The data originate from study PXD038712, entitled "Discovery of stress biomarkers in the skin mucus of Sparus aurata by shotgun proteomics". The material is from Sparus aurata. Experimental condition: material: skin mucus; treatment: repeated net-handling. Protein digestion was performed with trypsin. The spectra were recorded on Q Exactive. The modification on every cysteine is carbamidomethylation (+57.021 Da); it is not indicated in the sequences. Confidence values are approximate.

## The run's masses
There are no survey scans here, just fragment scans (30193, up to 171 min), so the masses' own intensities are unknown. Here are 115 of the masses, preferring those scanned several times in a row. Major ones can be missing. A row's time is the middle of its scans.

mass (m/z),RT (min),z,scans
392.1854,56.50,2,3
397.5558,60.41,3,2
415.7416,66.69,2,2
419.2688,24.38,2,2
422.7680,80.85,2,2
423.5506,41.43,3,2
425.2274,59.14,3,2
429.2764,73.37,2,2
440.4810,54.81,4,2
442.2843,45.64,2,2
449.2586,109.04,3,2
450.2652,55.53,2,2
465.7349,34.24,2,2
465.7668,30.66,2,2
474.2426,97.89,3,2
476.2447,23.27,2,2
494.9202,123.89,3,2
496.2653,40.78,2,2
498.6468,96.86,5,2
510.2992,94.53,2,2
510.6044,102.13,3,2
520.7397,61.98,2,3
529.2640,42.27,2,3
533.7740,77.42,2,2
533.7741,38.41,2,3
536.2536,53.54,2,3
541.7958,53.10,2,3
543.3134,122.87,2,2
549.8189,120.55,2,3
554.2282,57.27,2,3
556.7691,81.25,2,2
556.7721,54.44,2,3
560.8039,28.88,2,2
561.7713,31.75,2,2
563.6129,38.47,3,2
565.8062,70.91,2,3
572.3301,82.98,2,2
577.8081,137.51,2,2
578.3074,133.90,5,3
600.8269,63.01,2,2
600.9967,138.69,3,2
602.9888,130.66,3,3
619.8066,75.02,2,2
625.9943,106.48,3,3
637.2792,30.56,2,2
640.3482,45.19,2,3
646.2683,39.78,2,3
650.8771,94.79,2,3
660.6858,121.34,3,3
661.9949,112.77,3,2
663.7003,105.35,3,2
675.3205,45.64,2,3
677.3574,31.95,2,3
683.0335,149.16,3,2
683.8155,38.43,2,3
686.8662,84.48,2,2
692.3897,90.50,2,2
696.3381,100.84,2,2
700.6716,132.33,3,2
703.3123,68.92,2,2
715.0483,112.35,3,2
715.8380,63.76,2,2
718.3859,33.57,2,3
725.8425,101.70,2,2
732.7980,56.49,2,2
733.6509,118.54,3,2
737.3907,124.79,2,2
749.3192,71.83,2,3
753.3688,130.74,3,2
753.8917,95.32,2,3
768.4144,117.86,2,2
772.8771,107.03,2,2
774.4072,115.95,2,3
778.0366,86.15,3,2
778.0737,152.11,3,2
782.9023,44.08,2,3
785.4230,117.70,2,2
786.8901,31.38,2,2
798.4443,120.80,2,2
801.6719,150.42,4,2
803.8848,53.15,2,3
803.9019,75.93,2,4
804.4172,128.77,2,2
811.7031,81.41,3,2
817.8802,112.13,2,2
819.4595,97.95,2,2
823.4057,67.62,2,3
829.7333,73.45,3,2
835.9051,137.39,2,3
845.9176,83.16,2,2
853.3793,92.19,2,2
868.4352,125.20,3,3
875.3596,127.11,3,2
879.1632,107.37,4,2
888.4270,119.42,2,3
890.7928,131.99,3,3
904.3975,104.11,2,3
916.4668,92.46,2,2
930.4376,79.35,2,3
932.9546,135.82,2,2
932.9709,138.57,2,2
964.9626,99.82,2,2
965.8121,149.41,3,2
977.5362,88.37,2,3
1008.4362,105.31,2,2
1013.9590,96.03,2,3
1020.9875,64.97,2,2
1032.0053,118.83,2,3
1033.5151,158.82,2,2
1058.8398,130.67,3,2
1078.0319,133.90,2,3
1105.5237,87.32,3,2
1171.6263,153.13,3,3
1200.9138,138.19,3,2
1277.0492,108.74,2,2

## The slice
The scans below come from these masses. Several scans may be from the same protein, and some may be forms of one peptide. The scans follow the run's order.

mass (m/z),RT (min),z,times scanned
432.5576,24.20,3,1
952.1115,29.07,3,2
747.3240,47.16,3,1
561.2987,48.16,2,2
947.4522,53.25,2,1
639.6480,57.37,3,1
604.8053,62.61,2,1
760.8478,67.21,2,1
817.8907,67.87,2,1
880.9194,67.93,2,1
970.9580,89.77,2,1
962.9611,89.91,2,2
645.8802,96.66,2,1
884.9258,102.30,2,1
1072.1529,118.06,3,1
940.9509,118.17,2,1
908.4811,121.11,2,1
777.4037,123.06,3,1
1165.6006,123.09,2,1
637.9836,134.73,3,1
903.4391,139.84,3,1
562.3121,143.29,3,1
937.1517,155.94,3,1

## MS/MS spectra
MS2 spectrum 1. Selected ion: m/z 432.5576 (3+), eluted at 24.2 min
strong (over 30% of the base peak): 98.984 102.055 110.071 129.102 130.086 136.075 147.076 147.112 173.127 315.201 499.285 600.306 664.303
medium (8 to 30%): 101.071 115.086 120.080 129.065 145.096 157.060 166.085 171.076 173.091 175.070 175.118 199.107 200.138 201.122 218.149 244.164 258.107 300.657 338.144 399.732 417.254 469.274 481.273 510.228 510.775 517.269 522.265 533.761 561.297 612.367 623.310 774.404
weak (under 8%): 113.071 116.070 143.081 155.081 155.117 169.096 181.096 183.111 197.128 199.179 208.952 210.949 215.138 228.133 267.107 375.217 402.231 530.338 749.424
Interpreted peaks: y1 +K at 147.112; y2 +A at 218.149; y3 +P at 315.201; y4 +S at 402.231; y5 +P at 499.285; y6 +I at 612.367; y7 +H at 749.424; y7^2+ at 375.217; y10^2+ +AAE at 510.775; y11^2+ +T at 561.297; b2 +SS at 175.070; y1-18 at 129.102; y1-17 at 130.086; y2-18 at 200.138; y2-17 at 201.122; y5-18 at 481.273; b2-18 at 157.060; b3-18 at 258.107; a2 at 147.076; int AEH at 338.144; immonium E at 102.055; immonium H at 110.071
Suggested sequence: SSTAAEHIPSPAK
Confidence: 99%
Source protein: Hydroxymethylglutaryl-CoA synthase (HMGCS1, A0A671Y689)

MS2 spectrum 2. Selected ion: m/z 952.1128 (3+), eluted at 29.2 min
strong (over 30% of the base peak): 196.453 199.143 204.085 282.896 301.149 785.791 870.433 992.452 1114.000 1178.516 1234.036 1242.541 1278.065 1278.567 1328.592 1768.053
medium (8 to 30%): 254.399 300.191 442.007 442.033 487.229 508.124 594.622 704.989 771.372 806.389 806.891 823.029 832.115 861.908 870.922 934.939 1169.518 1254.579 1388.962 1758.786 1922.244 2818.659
Interpreted peaks: y16^2+ at 806.389; y18^2+ +EQ at 934.939; y19^2+ +D at 992.452; y21^2+ +NE at 1114.000; y22^2+ +E at 1178.516; y23^2+ +Q at 1242.541; y24^2+ +A at 1278.065; y25^2+ +T at 1328.592; b2 +VV at 199.143; b3 +T at 300.191; y17-17^2+ at 861.908; y22-18^2+ at 1169.518; y23-17^2+ at 1234.036; int TAQ at 301.149; y16^2+ 13C at 806.891; y24^2+ 13C at 1278.567
Suggested sequence: VVTAQENEDEQASSESGGQTPGPQRPR
Confidence: 90%
Source protein: WD repeat-containing protein 44 (WDR44, A0A671YKR7)

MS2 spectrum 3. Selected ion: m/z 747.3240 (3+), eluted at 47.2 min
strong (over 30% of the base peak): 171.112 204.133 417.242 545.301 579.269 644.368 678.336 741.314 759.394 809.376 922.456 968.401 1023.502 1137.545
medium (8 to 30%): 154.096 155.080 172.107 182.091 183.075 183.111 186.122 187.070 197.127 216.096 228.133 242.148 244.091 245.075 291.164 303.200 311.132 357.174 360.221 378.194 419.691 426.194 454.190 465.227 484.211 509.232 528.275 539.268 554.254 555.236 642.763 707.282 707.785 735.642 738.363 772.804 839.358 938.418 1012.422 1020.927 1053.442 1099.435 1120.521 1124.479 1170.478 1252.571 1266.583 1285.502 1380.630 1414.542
Interpreted peaks: y2 +GK at 204.133; y3 +S at 291.164; y4 +S at 378.194; y5 +S at 465.227; y6 +N at 579.269; y7 +V at 678.336; y8 +M at 809.376; y9 +E at 938.418; y10 +D at 1053.442; y11 +A at 1124.479; y18^2+ at 1020.927; y2-18 at 186.122; y18-17^2+ at 1012.422; b2-18 at 182.091; b2-17 at 183.075; b3-17 at 311.132; b7-17 at 839.358; b7-18^2+ at 419.691; b8-17 at 968.401; b8-18^2+ at 484.211; b9-17 at 1099.435; b10-17 at 1170.478; b11-17 at 1285.502; b11-18^2+ at 642.763; b12-17 at 1414.542; b12-18^2+ at 707.282; b13-18^2+ at 772.804; a2 at 172.107; precursor-18^3+ at 741.314; int AD at 187.070; int DE at 245.075; b12-18^2+ 13C at 707.785
Suggested sequence: QAQQERDEMADEMVNSSSGK
Confidence: 99%
Source protein: Myosin-10-like (myh14, A0A671X426)
Looks chimeric with: IGADNTYDVQGGVGK (2+, m/z 747.36): b2 at 171.112; b3 at 242.148; y3 at 303.200; b4 at 357.174; y4 at 360.221; y5 at 417.242; y6 at 545.301; y7 at 644.368; y8 at 759.394; y9 at 922.456; y10 at 1023.502; y11 at 1137.545; y12 at 1252.571; y14 at 1380.630

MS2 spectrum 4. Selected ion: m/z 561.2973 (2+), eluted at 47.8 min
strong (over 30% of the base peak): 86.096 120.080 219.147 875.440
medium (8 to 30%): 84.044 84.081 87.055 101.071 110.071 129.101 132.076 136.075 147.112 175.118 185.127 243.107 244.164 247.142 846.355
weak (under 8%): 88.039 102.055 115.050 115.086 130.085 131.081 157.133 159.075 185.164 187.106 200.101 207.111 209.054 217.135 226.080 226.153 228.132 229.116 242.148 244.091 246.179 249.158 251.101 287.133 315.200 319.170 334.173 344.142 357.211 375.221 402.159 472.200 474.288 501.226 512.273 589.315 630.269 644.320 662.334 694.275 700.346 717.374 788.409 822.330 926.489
Interpreted peaks: y1 +K at 147.112; y2 +V at 246.179; y3 +E at 375.221; y4 +V at 474.288; y5 +D at 589.315; y6 +Q at 717.374; y7 +A at 788.409; y8 +S at 875.440; b2 +FV at 247.142; b3 +S at 334.173; y1-18 at 129.101; y1-17 at 130.085; y3-18 at 357.211; y6-17 at 700.346; a2 at 219.147; int SA-28 at 131.081; int SA at 159.075; int VS at 187.106; int AQ at 200.101; int VE at 229.116; int QD at 244.091; int SAQ at 287.133; int DVE at 344.142; int SAQD at 402.159; int QDVE at 472.200; immonium E-18 at 84.044; immonium K-17 at 84.081; immonium D at 88.039; immonium Q at 101.071; immonium E at 102.055; immonium F at 120.080
Suggested sequence: FVSAQDVEVK
Confidence: 99%
Source protein: Poly (ADP-ribose) polymerase family, member 12a (PARP12, A0A671YKI1)

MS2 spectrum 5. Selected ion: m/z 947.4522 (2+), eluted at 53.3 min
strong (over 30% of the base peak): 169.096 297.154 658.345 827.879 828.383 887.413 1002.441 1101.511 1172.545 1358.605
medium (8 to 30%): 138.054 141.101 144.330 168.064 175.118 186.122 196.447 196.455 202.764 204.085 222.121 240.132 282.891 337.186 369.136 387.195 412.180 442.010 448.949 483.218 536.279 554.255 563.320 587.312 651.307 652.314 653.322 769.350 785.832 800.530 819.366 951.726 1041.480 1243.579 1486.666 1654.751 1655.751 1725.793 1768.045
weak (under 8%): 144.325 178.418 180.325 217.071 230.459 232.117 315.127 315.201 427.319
Interpreted peaks: y1 +R at 175.118; y3 +PD at 387.195; y5 +SL at 587.312; y6 +A at 658.345; y9 +GGD at 887.413; y10 +D at 1002.441; y11 +V at 1101.511; y12 +A at 1172.545; y13 +A at 1243.579; y14 +D at 1358.605; y15 +Q at 1486.666; y17 +PA at 1654.751; y17^2+ at 827.879; y18 +A at 1725.793; b2 +AP at 169.096; b3 +A at 240.132; b4 +P at 337.186; b6 +AQ at 536.279; b7 +D at 651.307; y17-17^2+ at 819.366; b3-18 at 222.121; a2 at 141.101; int PAQ at 297.154; int AQD at 315.127; int PAQD at 412.180; int PAQDA at 483.218; int PAQDAA at 554.255; y17^2+ 13C at 828.383; y17 13C at 1655.751
Suggested sequence: APAPAQDAAVDGGDASLPDR
Confidence: 99%
Source protein: Hemopexin (hpxb, A0A671UBA2)

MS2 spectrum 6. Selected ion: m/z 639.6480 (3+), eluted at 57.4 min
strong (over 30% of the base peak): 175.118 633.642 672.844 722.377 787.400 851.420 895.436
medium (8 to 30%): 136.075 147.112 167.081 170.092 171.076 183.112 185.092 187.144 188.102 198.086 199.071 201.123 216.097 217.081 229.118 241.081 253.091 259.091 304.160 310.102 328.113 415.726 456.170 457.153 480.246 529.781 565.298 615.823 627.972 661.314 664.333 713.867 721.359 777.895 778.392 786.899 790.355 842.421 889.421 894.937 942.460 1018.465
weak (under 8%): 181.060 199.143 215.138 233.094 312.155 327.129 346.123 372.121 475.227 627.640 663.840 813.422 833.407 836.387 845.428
Interpreted peaks: y1 +R at 175.118; y7^2+ at 415.726; y8^2+ +E at 480.246; y9^2+ +V at 529.781; y10^2+ +A at 565.298; y11^2+ +T at 615.823; y12^2+ +N at 672.844; y13^2+ +V at 722.377; y14^2+ +E at 786.899; y15^2+ +E at 851.420; y16^2+ +S at 894.937; b2 +QS at 216.097; y7-17 at 813.422; y8-17 at 942.460; y12-18^2+ at 663.840; y12-17^2+ at 664.333; y13-17^2+ at 713.867; y14-18^2+ at 777.895; y14-17^2+ at 778.392; y15-18^2+ at 842.421; b2-18 at 198.086; b2-17 at 199.071; b3-18 at 327.129; b3-17 at 328.113; b4-18 at 456.170; b4-17 at 457.153; a2 at 188.102; precursor-18^3+ at 633.642; int EV-28 at 201.123; int SE at 217.081; int EV at 229.118; int EE-18 at 241.081; int EE at 259.091; int SEE at 346.123; y14^2+ 13C at 787.400; y16^2+ 13C at 895.436
Suggested sequence: QSEEVNTAVEAGEEIRR
Confidence: 99%
Source protein: Myosin-10-like (myh14, A0A671X426)

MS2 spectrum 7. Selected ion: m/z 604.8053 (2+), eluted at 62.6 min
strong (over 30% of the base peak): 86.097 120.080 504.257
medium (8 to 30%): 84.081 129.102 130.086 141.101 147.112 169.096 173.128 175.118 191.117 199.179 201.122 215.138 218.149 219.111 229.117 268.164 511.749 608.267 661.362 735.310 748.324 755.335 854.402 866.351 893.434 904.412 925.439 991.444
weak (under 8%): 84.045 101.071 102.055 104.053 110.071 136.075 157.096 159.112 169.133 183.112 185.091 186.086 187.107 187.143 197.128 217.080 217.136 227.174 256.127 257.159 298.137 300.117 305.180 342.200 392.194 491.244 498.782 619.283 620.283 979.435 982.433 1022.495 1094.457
Interpreted peaks: y1 +K at 147.112; y3 +NM at 392.194; y5 +SE at 608.267; y6 +F at 755.335; y7 +V at 854.402; y8 +A at 925.439; y9 +P at 1022.495; y9^2+ at 511.749; b2 +VS at 187.107; y1-18 at 129.102; y1-17 at 130.086; b2-18 at 169.096; a2 at 159.112; int SPA at 256.127; int PAV at 268.164; immonium E-18 at 84.045; immonium K-17 at 84.081; immonium E at 102.055; immonium M at 104.053; immonium F at 120.080
Suggested sequence: VSPAVFSENMK
Confidence: 99%
Source protein: Hydroxymethylglutaryl-CoA synthase (HMGCS1, A0A671Y689)
Looks chimeric with: LDLMDEGTDAK (2+, m/z 604.28): y2 at 218.149; b2 at 229.117; b3 at 342.200; y5 at 491.244; y6 at 620.283; y7 at 735.310; y8 at 866.351; y9 at 979.435; y10 at 1094.457

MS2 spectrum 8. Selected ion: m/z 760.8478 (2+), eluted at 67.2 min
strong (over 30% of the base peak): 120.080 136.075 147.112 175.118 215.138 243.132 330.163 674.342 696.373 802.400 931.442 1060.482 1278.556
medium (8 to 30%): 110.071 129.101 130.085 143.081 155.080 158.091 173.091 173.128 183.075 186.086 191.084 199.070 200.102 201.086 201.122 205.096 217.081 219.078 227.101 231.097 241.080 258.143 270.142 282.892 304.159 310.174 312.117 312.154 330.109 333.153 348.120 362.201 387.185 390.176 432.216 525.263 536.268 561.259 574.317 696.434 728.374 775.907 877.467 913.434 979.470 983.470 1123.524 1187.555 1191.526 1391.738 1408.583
Interpreted peaks: y1 +R at 175.118; y2 +E at 304.159; y3 +Q at 432.216; y4 +E at 561.259; y5 +L at 674.342; y6 +Q at 802.400; y7 +E at 931.442; y8 +E at 1060.482; y9 +M at 1191.526; y10 +S at 1278.556; b2 +IE at 243.132; b3 +S at 330.163; y1-17 at 158.091; y7-18 at 913.434; b3-18 at 312.154; a2 at 215.138; int SM-28 at 191.084; int ES-18 at 199.070; int ES at 217.081; int SM at 219.078; int ESM-18 at 330.109; int ESM at 348.120
Suggested sequence: IESMEEQLEQER
Confidence: 99%
Source protein: Myosin-10-like (myh14, A0A671X426)
Looks chimeric with: FGQGFGNTSVYSQK (2+, m/z 760.36): y1 at 147.112; b2 at 205.096; b3 at 333.153; y3 at 362.201; b4 at 390.176; y4 at 525.263; y9 at 983.470; y11 at 1187.555

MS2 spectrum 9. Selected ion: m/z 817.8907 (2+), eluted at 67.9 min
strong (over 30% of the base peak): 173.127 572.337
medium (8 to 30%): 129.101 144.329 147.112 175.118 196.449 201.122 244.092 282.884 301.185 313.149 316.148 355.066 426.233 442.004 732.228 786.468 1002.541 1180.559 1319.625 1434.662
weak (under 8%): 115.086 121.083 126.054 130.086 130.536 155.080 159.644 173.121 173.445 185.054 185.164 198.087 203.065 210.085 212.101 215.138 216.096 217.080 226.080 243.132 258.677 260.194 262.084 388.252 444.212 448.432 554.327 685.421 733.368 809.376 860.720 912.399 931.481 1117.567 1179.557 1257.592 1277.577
Interpreted peaks: y1 +K at 147.112; y2 +L at 260.194; y4 +GA at 388.252; y6 +PS at 572.337; y7 +I at 685.421; y8 +T at 786.468; y10 +SE at 1002.541; y11 +D at 1117.567; y13 +SD at 1319.625; y14 +D at 1434.662; b2 +SL at 201.122; b3 +D at 316.148; y1-18 at 129.101; y1-17 at 130.086; y6-18 at 554.327; a2 at 173.127; precursor-17^2+ at 809.376; int DS-18 at 185.054; int SGA-18 at 198.087; int DS at 203.065; int TI at 215.138; int SGA at 216.096; int SE at 217.080; int PSGA at 313.149; int PSGAL at 426.233
Suggested sequence: SLDSDDSETIPSGALK
Confidence: 99%
Source protein: WD repeat-containing protein 44 (WDR44, A0A671YKR7)

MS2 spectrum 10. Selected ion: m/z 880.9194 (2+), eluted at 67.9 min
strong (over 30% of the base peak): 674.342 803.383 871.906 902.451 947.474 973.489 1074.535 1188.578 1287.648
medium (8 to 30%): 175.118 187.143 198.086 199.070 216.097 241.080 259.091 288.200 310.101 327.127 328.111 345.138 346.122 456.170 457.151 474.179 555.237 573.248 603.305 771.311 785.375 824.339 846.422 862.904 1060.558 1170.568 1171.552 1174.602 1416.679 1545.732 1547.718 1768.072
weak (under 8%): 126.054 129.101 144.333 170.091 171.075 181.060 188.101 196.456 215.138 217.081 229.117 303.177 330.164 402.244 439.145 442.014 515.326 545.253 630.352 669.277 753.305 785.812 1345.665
Interpreted peaks: y1 +R at 175.118; y2 +I at 288.200; y5 +GEE at 603.305; y6 +A at 674.342; y7 +E at 803.383; y8 +V at 902.451; y9 +A at 973.489; y10 +T at 1074.535; y11 +N at 1188.578; y12 +V at 1287.648; y13 +E at 1416.679; y14 +E at 1545.732; b2 +QS at 216.097; b3 +E at 345.138; b4 +E at 474.179; b5 +V at 573.248; y7-18 at 785.375; y11-18 at 1170.568; y11-17 at 1171.552; b2-18 at 198.086; b2-17 at 199.070; b3-18 at 327.127; b3-17 at 328.111; b4-18 at 456.170; b4-17 at 457.151; b5-18 at 555.237; b6-18 at 669.277; b7-17 at 771.311; a2 at 188.101; a5 at 545.253; precursor-18^2+ at 871.906; int SE at 217.081; int EV at 229.117; int EE-18 at 241.080; int EE at 259.091; int SEE at 346.122
Suggested sequence: QSEEVNTAVEAGEEIR
Confidence: 99%
Source protein: Myosin-10-like (myh14, A0A671X426)
Looks chimeric with: TIDSGNNLTTDDIVQR (2+, m/z 881.44): b2 at 215.138; y2 at 303.177; b3 at 330.164; y3 at 402.244; y4 at 515.326; y5 at 630.352; y7 at 846.422; y8 at 947.474; y9 at 1060.558; y10 at 1174.602; y12 at 1345.665; y14 at 1547.718

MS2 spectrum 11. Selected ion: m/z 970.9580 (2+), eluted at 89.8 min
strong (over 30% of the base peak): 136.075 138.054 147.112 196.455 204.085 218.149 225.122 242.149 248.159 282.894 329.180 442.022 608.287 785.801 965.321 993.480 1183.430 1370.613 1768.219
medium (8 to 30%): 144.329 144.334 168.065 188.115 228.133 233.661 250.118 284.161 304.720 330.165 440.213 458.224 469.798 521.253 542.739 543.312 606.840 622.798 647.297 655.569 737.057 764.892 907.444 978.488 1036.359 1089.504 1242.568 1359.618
Interpreted peaks: y1 +K at 147.112; y2 +T at 248.159; y5 +SAD at 521.253; y6 +S at 608.287; y10 at 993.480; y13 +ETM[+15.9949] at 1370.613; b2 +LQ at 242.149; b3 +S at 329.180; b4 +E at 458.224; b2-17 at 225.122; b4-18 at 440.213; int SEI at 330.165
Suggested sequence: LQSEIETM[+15.9949]SANLSSADTK
Confidence: 99%
Source protein: Myosin-10-like (myh14, A0A671X426)

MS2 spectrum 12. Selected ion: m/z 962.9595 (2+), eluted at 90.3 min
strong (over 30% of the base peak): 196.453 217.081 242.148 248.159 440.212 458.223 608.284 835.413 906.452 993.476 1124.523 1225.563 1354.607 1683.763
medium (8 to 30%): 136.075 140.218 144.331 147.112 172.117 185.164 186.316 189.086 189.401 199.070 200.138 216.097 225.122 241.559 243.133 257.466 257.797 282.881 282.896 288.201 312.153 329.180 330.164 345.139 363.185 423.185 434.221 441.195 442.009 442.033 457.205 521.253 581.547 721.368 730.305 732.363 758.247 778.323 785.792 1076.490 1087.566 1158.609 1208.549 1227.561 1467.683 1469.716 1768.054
Compared with scan 11, this peptide measures about 16.00 Da lighter. Recurring here: that scan's b2, b3, b4, y1, y2, y5, y6 and y10. Shifted by that mass: that scan's y13 to 1354.607.
Interpreted peaks: y1 +K at 147.112; y2 +T at 248.159; y3 +D at 363.185; y4 +A at 434.221; y5 +S at 521.253; y6 +S at 608.284; y7 +L at 721.368; y8 +N at 835.413; y9 +A at 906.452; y10 +S at 993.476; y11 +M at 1124.523; y12 +T at 1225.563; y13 +E at 1354.607; y14 +I at 1467.683; y16 +SE at 1683.763; b2 +LQ at 242.148; b3 +S at 329.180; b4 +E at 458.223; y12-17 at 1208.549; b2-17 at 225.122; b3-17 at 312.153; b4-18 at 440.212; b4-17 at 441.195; int SE-28 at 189.086; int SE-18 at 199.070; int QS at 216.097; int SE at 217.081; int EI at 243.133; int SEI at 330.164; int QSE at 345.139
Suggested sequence: LQSEIETMSANLSSADTK
Confidence: 99%
Source protein: Myosin-10-like (myh14, A0A671X426)

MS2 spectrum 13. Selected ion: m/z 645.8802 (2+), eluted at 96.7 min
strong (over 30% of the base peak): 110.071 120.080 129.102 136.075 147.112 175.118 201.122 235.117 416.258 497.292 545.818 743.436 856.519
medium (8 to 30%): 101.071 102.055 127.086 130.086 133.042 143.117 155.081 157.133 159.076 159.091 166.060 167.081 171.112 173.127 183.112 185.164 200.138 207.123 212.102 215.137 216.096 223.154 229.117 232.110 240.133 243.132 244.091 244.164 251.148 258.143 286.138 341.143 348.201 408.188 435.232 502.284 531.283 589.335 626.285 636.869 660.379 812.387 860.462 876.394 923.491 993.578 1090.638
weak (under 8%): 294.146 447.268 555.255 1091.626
Interpreted peaks: y1 +R at 175.118; y3 +QL at 416.258; y4 +D at 531.283; y6 +VL at 743.436; y7 +L at 856.519; y8 +H at 993.578; y8^2+ at 497.292; y9 +P at 1090.638; y9^2+ at 545.818; y10^2+ +S at 589.335; b2 +LS at 201.122; b4 +PH at 435.232; b9^2+ at 502.284; b2-18 at 183.112; a2 at 173.127; precursor-18^2+ at 636.869; int PH-28 at 207.123; int DQ-28 at 216.096; int HL-28 at 223.154; int LD at 229.117; int PH at 235.117; int DQ at 244.091; int HL at 251.148; int PHL at 348.201; int PHLV at 447.268; immonium Q at 101.071; immonium H at 110.071
Suggested sequence: LSPHLVLDQLR
Confidence: 99%
Source protein: Myosin-10-like (myh14, A0A671X426)

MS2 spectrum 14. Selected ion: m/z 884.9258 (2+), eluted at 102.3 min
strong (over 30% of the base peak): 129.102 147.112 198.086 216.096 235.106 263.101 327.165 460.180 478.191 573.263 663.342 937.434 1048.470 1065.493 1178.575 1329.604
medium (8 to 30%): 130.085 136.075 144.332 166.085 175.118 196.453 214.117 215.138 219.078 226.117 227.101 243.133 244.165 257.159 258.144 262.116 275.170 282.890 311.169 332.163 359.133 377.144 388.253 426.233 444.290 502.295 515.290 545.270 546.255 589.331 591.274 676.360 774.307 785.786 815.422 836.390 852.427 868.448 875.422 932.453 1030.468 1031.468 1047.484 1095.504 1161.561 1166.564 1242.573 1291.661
Interpreted peaks: y1 +K at 147.112; y2 +Q at 275.170; y3 +I at 388.253; y4 +N at 502.295; y5 +S at 589.331; y6 +S at 676.360; y7 +C at 836.390; y8 +T at 937.434; y9 +Q at 1065.493; y10 +I at 1178.575; y11 +L at 1291.661; b2 +DF at 263.101; b3 +N at 377.144; b4 +T at 478.191; b5 +L at 591.274; y1-18 at 129.102; y1-17 at 130.085; y2-18 at 257.159; y2-17 at 258.144; y9-18 at 1047.484; y9-17 at 1048.470; b3-18 at 359.133; b4-18 at 460.180; b5-18 at 573.263; a2 at 235.106; int NT-18 at 198.086; int TL at 215.138; int NT at 216.096; int FN at 262.116
Suggested sequence: DFNTLIQTCSSNIQK
Confidence: 90%
Source protein: Syntaxin-12 (STX12, A0A671W866)

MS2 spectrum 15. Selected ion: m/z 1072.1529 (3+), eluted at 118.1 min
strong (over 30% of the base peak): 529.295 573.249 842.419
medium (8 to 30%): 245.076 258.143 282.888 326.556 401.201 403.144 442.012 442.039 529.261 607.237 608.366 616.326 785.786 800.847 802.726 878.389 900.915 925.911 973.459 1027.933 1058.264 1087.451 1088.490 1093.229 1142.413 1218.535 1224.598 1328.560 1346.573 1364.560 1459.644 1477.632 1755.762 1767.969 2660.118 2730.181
Interpreted peaks: y5 at 529.295; y6 +S at 616.326; y8 +PE at 842.419; y9 +M at 973.459; y10 +D at 1088.490; y12 +EE at 1346.573; y13 +I at 1459.644; b5 at 529.261; b11 at 1224.598; b16 at 1755.762; b16^2+ at 878.389; y2-18 at 258.143; y12-18 at 1328.560; b17-18^2+ at 925.911; int DE at 245.076; int SDEA at 403.144
Suggested sequence: ALQDTISTHAWESDEAIEEDMPESPGVEK
Confidence: 90%
Source protein: Rho GTPase activating protein 12a (LOC115573374, A0A671X3X5)

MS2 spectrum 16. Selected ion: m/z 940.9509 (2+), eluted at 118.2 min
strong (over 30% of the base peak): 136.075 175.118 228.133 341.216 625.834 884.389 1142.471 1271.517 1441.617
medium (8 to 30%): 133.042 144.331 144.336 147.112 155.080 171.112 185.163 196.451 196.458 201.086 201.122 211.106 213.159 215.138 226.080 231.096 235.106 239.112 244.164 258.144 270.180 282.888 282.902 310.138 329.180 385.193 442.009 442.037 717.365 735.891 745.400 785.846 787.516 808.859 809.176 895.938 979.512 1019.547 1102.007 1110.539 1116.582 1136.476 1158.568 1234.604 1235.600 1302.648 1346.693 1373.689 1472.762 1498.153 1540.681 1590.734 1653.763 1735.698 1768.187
Interpreted peaks: y1 +R at 175.118; y7 at 884.389; y9 +EE at 1142.471; y10 +E at 1271.517; y12 +GL at 1441.617; y13 +V at 1540.681; y14 +L at 1653.763; b2 +VQ at 228.133; b3 +L at 341.216; b2-17 at 211.106; b9-18 at 979.512; int LVG at 270.180; immonium C(cam) at 133.042
Suggested sequence: VQLVGLEEESSEFVCR
Confidence: 90%
Source protein: DDB1- and CUL4-associated factor 7 (DCAF7, A0A671YCA4)

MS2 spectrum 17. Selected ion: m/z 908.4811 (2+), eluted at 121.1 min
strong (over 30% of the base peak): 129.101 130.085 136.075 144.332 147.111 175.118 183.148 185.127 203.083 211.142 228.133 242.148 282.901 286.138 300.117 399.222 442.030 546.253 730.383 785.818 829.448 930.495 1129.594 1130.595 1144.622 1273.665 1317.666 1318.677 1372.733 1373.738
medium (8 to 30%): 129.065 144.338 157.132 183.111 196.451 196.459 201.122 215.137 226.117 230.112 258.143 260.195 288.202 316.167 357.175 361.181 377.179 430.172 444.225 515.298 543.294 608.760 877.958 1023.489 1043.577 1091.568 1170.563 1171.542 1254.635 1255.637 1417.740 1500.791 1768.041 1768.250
Interpreted peaks: y1 +R at 175.118; y3 +GE at 361.181; y6 +QLQ at 730.383; y7 +V at 829.448; y8 +T at 930.495; y9 +L at 1043.577; y10 +T at 1144.622; y11 +E at 1273.665; y12 +V at 1372.733; y13 +Q at 1500.791; b2 +MA at 203.083; b3 +L at 316.167; b4 +Q at 444.225; b5 +V at 543.294; a5 at 515.298; int QVE at 357.175; y12 13C at 1373.738
Suggested sequence: MALQVETLTVQLQGER
Confidence: 99%
Source protein: Myosin-10-like (myh14, A0A671X426)

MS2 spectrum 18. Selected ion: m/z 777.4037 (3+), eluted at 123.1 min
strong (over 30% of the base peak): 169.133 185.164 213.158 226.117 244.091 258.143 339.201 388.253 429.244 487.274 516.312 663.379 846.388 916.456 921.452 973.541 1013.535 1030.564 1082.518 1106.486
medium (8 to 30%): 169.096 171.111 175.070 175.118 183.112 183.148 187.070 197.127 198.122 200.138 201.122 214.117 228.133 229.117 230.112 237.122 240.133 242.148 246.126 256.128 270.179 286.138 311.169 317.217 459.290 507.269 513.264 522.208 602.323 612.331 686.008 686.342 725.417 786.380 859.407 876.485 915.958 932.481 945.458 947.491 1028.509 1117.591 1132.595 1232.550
Interpreted peaks: y3 +GLK at 317.217; y4 +A at 388.253; y5 +A at 459.290; y6 +G at 516.312; y7 +F at 663.379; y9 +VN at 876.485; y10 +P at 973.541; y10^2+ at 487.274; y11 +G at 1030.564; y12 +S at 1117.591; b2 +IV at 213.158; b3 +G at 270.179; b7 at 725.417; y11-17 at 1013.535; y11-17^2+ at 507.269; a2 at 185.164; int AGL at 242.148; int GLD at 286.138; int PVN at 311.169
Suggested sequence: IVGLDQVSTGENSGPVNFGAAGLK
Confidence: 99%
Source protein: Myosin-10-like (myh14, A0A671X426)

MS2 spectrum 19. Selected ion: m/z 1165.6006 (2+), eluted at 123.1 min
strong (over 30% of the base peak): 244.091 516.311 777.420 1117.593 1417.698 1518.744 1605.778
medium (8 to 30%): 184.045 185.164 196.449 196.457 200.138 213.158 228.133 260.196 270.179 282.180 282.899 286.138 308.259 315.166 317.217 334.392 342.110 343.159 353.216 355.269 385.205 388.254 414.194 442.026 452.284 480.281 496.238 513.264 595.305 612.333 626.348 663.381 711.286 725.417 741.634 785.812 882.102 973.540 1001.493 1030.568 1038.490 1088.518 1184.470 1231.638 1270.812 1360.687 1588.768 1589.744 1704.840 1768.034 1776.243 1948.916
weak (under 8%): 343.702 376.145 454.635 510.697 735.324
Same neutral mass as scan 18, at another charge and at about the same time. The peaks in common include that scan's b7, y3, y4, y6, y7, y10, y11 and y12.
Interpreted peaks: y2 +LK at 260.196; y3 +G at 317.217; y4 +A at 388.254; y6 +GA at 516.311; y7 +F at 663.381; y8 +N at 777.420; y10 +PV at 973.540; y11 +G at 1030.568; y12 +S at 1117.593; y13 +N at 1231.638; y14 +E at 1360.687; y15 +G at 1417.698; y16 +T at 1518.744; y17 +S at 1605.778; y18 +V at 1704.840; b2 +IV at 213.158; b3 +G at 270.179; b6 +LDQ at 626.348; b7 +V at 725.417; b5-18 at 480.281; a2 at 185.164; int QV-28 at 200.138; int QV at 228.133; int DQ at 244.091; int GLD at 286.138; int QVS at 315.166; int DQV at 343.159; int VGLD at 385.205; int GLDQ at 414.194
Suggested sequence: IVGLDQVSTGENSGPVNFGAAGLK
Confidence: 99%
Source protein: Myosin-10-like (myh14, A0A671X426)

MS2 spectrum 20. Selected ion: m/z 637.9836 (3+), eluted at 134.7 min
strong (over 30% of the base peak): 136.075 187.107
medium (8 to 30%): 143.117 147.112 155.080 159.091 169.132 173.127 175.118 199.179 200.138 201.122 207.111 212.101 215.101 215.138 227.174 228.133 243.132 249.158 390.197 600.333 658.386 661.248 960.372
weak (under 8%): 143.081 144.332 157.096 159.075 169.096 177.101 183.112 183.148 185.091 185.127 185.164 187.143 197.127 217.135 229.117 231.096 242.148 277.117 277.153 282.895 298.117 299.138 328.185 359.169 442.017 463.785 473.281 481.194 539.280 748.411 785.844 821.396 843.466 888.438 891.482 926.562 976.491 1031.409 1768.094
Interpreted peaks: y1 +R at 175.118; y4 +AVQ at 473.281; y6 +FQ at 748.411; y8 +NN at 976.491; a2 at 217.135
Suggested sequence: LMSDFSAALNNFQAVQR
Confidence: 90%
Source protein: Syntaxin-12 (STX12, A0A671W866)

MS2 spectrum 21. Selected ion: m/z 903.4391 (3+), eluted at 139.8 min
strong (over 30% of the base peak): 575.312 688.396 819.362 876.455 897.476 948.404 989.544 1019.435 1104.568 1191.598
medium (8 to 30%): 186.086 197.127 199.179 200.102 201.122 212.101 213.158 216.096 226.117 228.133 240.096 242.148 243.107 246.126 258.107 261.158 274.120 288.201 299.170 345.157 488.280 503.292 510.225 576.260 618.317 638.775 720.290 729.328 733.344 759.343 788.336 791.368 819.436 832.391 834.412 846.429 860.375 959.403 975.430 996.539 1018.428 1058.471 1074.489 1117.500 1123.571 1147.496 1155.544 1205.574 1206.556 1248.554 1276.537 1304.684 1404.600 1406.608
Interpreted peaks: y2 +LR at 288.201; y4 +AE at 488.280; y5 +S at 575.312; y6 +L at 688.396; y7 +M at 819.436; y8 +G at 876.455; y9 +L at 989.544; y10 +D at 1104.568; y11 +S at 1191.598; y12 +L at 1304.684; b6 at 720.290; b7 +V at 819.362; b8 +E at 948.404; b9 +A at 1019.435; b9^2+ at 510.225; b10 +Q at 1147.496; b11 +E at 1276.537; b11^2+ at 638.775; b12 +Q at 1404.600; b13^2+ +L at 759.343; b15^2+ +SD at 860.375; a7 at 791.368; a11 at 1248.554; int AQ at 200.102; int LS at 201.122; int QE-18 at 240.096; int QL at 242.148; int QE at 258.107
Suggested sequence: RMESESVEAQEQLSDLGMLSAELR
Confidence: 90%
Source protein: Myosin-10-like (myh14, A0A671X426)

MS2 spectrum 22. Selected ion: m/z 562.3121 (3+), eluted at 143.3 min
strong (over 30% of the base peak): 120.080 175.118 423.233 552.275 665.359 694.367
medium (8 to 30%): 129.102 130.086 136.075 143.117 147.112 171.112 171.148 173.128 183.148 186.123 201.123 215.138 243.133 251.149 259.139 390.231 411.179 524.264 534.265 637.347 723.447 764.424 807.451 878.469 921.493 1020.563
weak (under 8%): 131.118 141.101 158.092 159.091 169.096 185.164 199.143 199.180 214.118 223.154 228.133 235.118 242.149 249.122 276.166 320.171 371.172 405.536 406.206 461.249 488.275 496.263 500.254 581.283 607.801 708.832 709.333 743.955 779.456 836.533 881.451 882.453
Interpreted peaks: y1 +R at 175.118; y2 +T at 276.166; y3 +F at 423.233; y4 +E at 552.275; y5 +L at 665.359; y6 +V at 764.424; y7 +N at 878.469; b3 +LCH at 411.179; b4 +L at 524.264; b5 +L at 637.347; b6 +G at 694.367; b7 +I at 807.451; b8 +N at 921.493; b8^2+ at 461.249; b9 +V at 1020.563; y1-17 at 158.092; y2-17 at 259.139; y3-17 at 406.206; y4-18 at 534.265; a7 at 779.456; int LG-28 at 143.117; int LG at 171.112; int NV-28 at 186.123; int NV at 214.118; int LE-28 at 215.138; int HL-28 at 223.154; int IN at 228.133; int LE at 243.133; int FT at 249.122; int HL at 251.149; immonium F at 120.080
Suggested sequence: LCHLLGINVLEFTR
Confidence: 99%
Source protein: Myosin-10-like (myh14, A0A671X426)

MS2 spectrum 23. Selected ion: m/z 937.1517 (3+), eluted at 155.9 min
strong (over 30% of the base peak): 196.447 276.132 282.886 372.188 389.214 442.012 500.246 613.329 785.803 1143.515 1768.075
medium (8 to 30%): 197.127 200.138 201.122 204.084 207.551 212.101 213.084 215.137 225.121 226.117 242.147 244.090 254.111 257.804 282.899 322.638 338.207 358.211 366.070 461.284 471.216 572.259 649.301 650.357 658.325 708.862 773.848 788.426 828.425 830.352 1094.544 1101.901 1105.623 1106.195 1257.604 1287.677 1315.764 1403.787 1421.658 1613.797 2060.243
Interpreted peaks: y5 at 658.325; y9 at 1143.515; y9^2+ at 572.259; y13 at 1613.797; b2 +[-17.0265]-QL at 225.121; b3 +F at 372.188; b4 +Q at 500.246; b5 +L at 613.329; a2 at 197.127; int PFL at 358.211; int LFQ at 389.214; int LQND at 471.216
Suggested sequence: [-17.0265]-QLFQLLLQNDPFLLPEVCPHYNK
Confidence: 90%
Source protein: Poly (ADP-ribose) polymerase family, member 12a (PARP12, A0A671YKI1)

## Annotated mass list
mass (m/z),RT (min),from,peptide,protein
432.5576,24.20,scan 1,SSTAAEHIPSPAK,HMGCS1
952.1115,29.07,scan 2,VVTAQENEDEQASSESGGQTPGPQRPR,WDR44
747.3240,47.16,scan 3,QAQQERDEMADEMVNSSSGK,myh14
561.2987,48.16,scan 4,FVSAQDVEVK,PARP12
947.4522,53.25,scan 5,APAPAQDAAVDGGDASLPDR,hpxb
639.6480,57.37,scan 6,QSEEVNTAVEAGEEIRR,myh14
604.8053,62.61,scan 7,VSPAVFSENMK,HMGCS1
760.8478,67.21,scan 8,IESMEEQLEQER,myh14
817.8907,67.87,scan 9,SLDSDDSETIPSGALK,WDR44
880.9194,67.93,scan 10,QSEEVNTAVEAGEEIR,myh14
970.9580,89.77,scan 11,LQSEIETM[+15.9949]SANLSSADTK,myh14
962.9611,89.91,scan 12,LQSEIETMSANLSSADTK,myh14
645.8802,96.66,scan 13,LSPHLVLDQLR,myh14
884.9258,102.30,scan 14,DFNTLIQTCSSNIQK,STX12
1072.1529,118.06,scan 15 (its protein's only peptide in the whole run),ALQDTISTHAWESDEAIEEDMPESPGVEK,Rho GTPase activating protein 12a (A0A671X3X5) (rests on one peptide)
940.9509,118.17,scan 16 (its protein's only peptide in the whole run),VQLVGLEEESSEFVCR,DCAF7 (rests on one peptide)
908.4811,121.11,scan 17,MALQVETLTVQLQGER,myh14
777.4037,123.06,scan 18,IVGLDQVSTGENSGPVNFGAAGLK,myh14
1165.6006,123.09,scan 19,IVGLDQVSTGENSGPVNFGAAGLK,myh14
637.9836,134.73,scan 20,LMSDFSAALNNFQAVQR,STX12
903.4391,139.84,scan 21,RMESESVEAQEQLSDLGMLSAELR,myh14
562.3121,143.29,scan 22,LCHLLGINVLEFTR,myh14
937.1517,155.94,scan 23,[-17.0265]-QLFQLLLQNDPFLLPEVCPHYNK,PARP12

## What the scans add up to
- Scans 1 and 7: 2 peptides of Hydroxymethylglutaryl-CoA synthase (HMGCS1, A0A671Y689). These scans cover residues 419-429 and 485-497 of its 515 residues.
- Scans 2 and 9: 2 peptides of WD repeat-containing protein 44 (WDR44, A0A671YKR7). These scans cover residues 311-337 and 867-882 of its 907 residues.
- Scans 3, 6, 8, 10, 11, 12, 13, 17, 18, 19, 21 and 22: 10 peptides of Myosin-10-like (myh14, A0A671X426). These scans cover residues 398-411, 665-688, 734-744, 1103-1126, 1329-1346, 1423-1439, 1749-1768, 1806-1821 and 1867-1878 of its 2039 residues.
- Scans 4 and 23: 2 peptides of Poly (ADP-ribose) polymerase family, member 12a (PARP12, A0A671YKI1). These scans cover residues 136-158 and 480-489 of its 699 residues.
- Scans 14 and 20: 2 peptides of Syntaxin-12 (STX12, A0A671W866). These scans cover residues 33-47 and 118-134 of its 286 residues.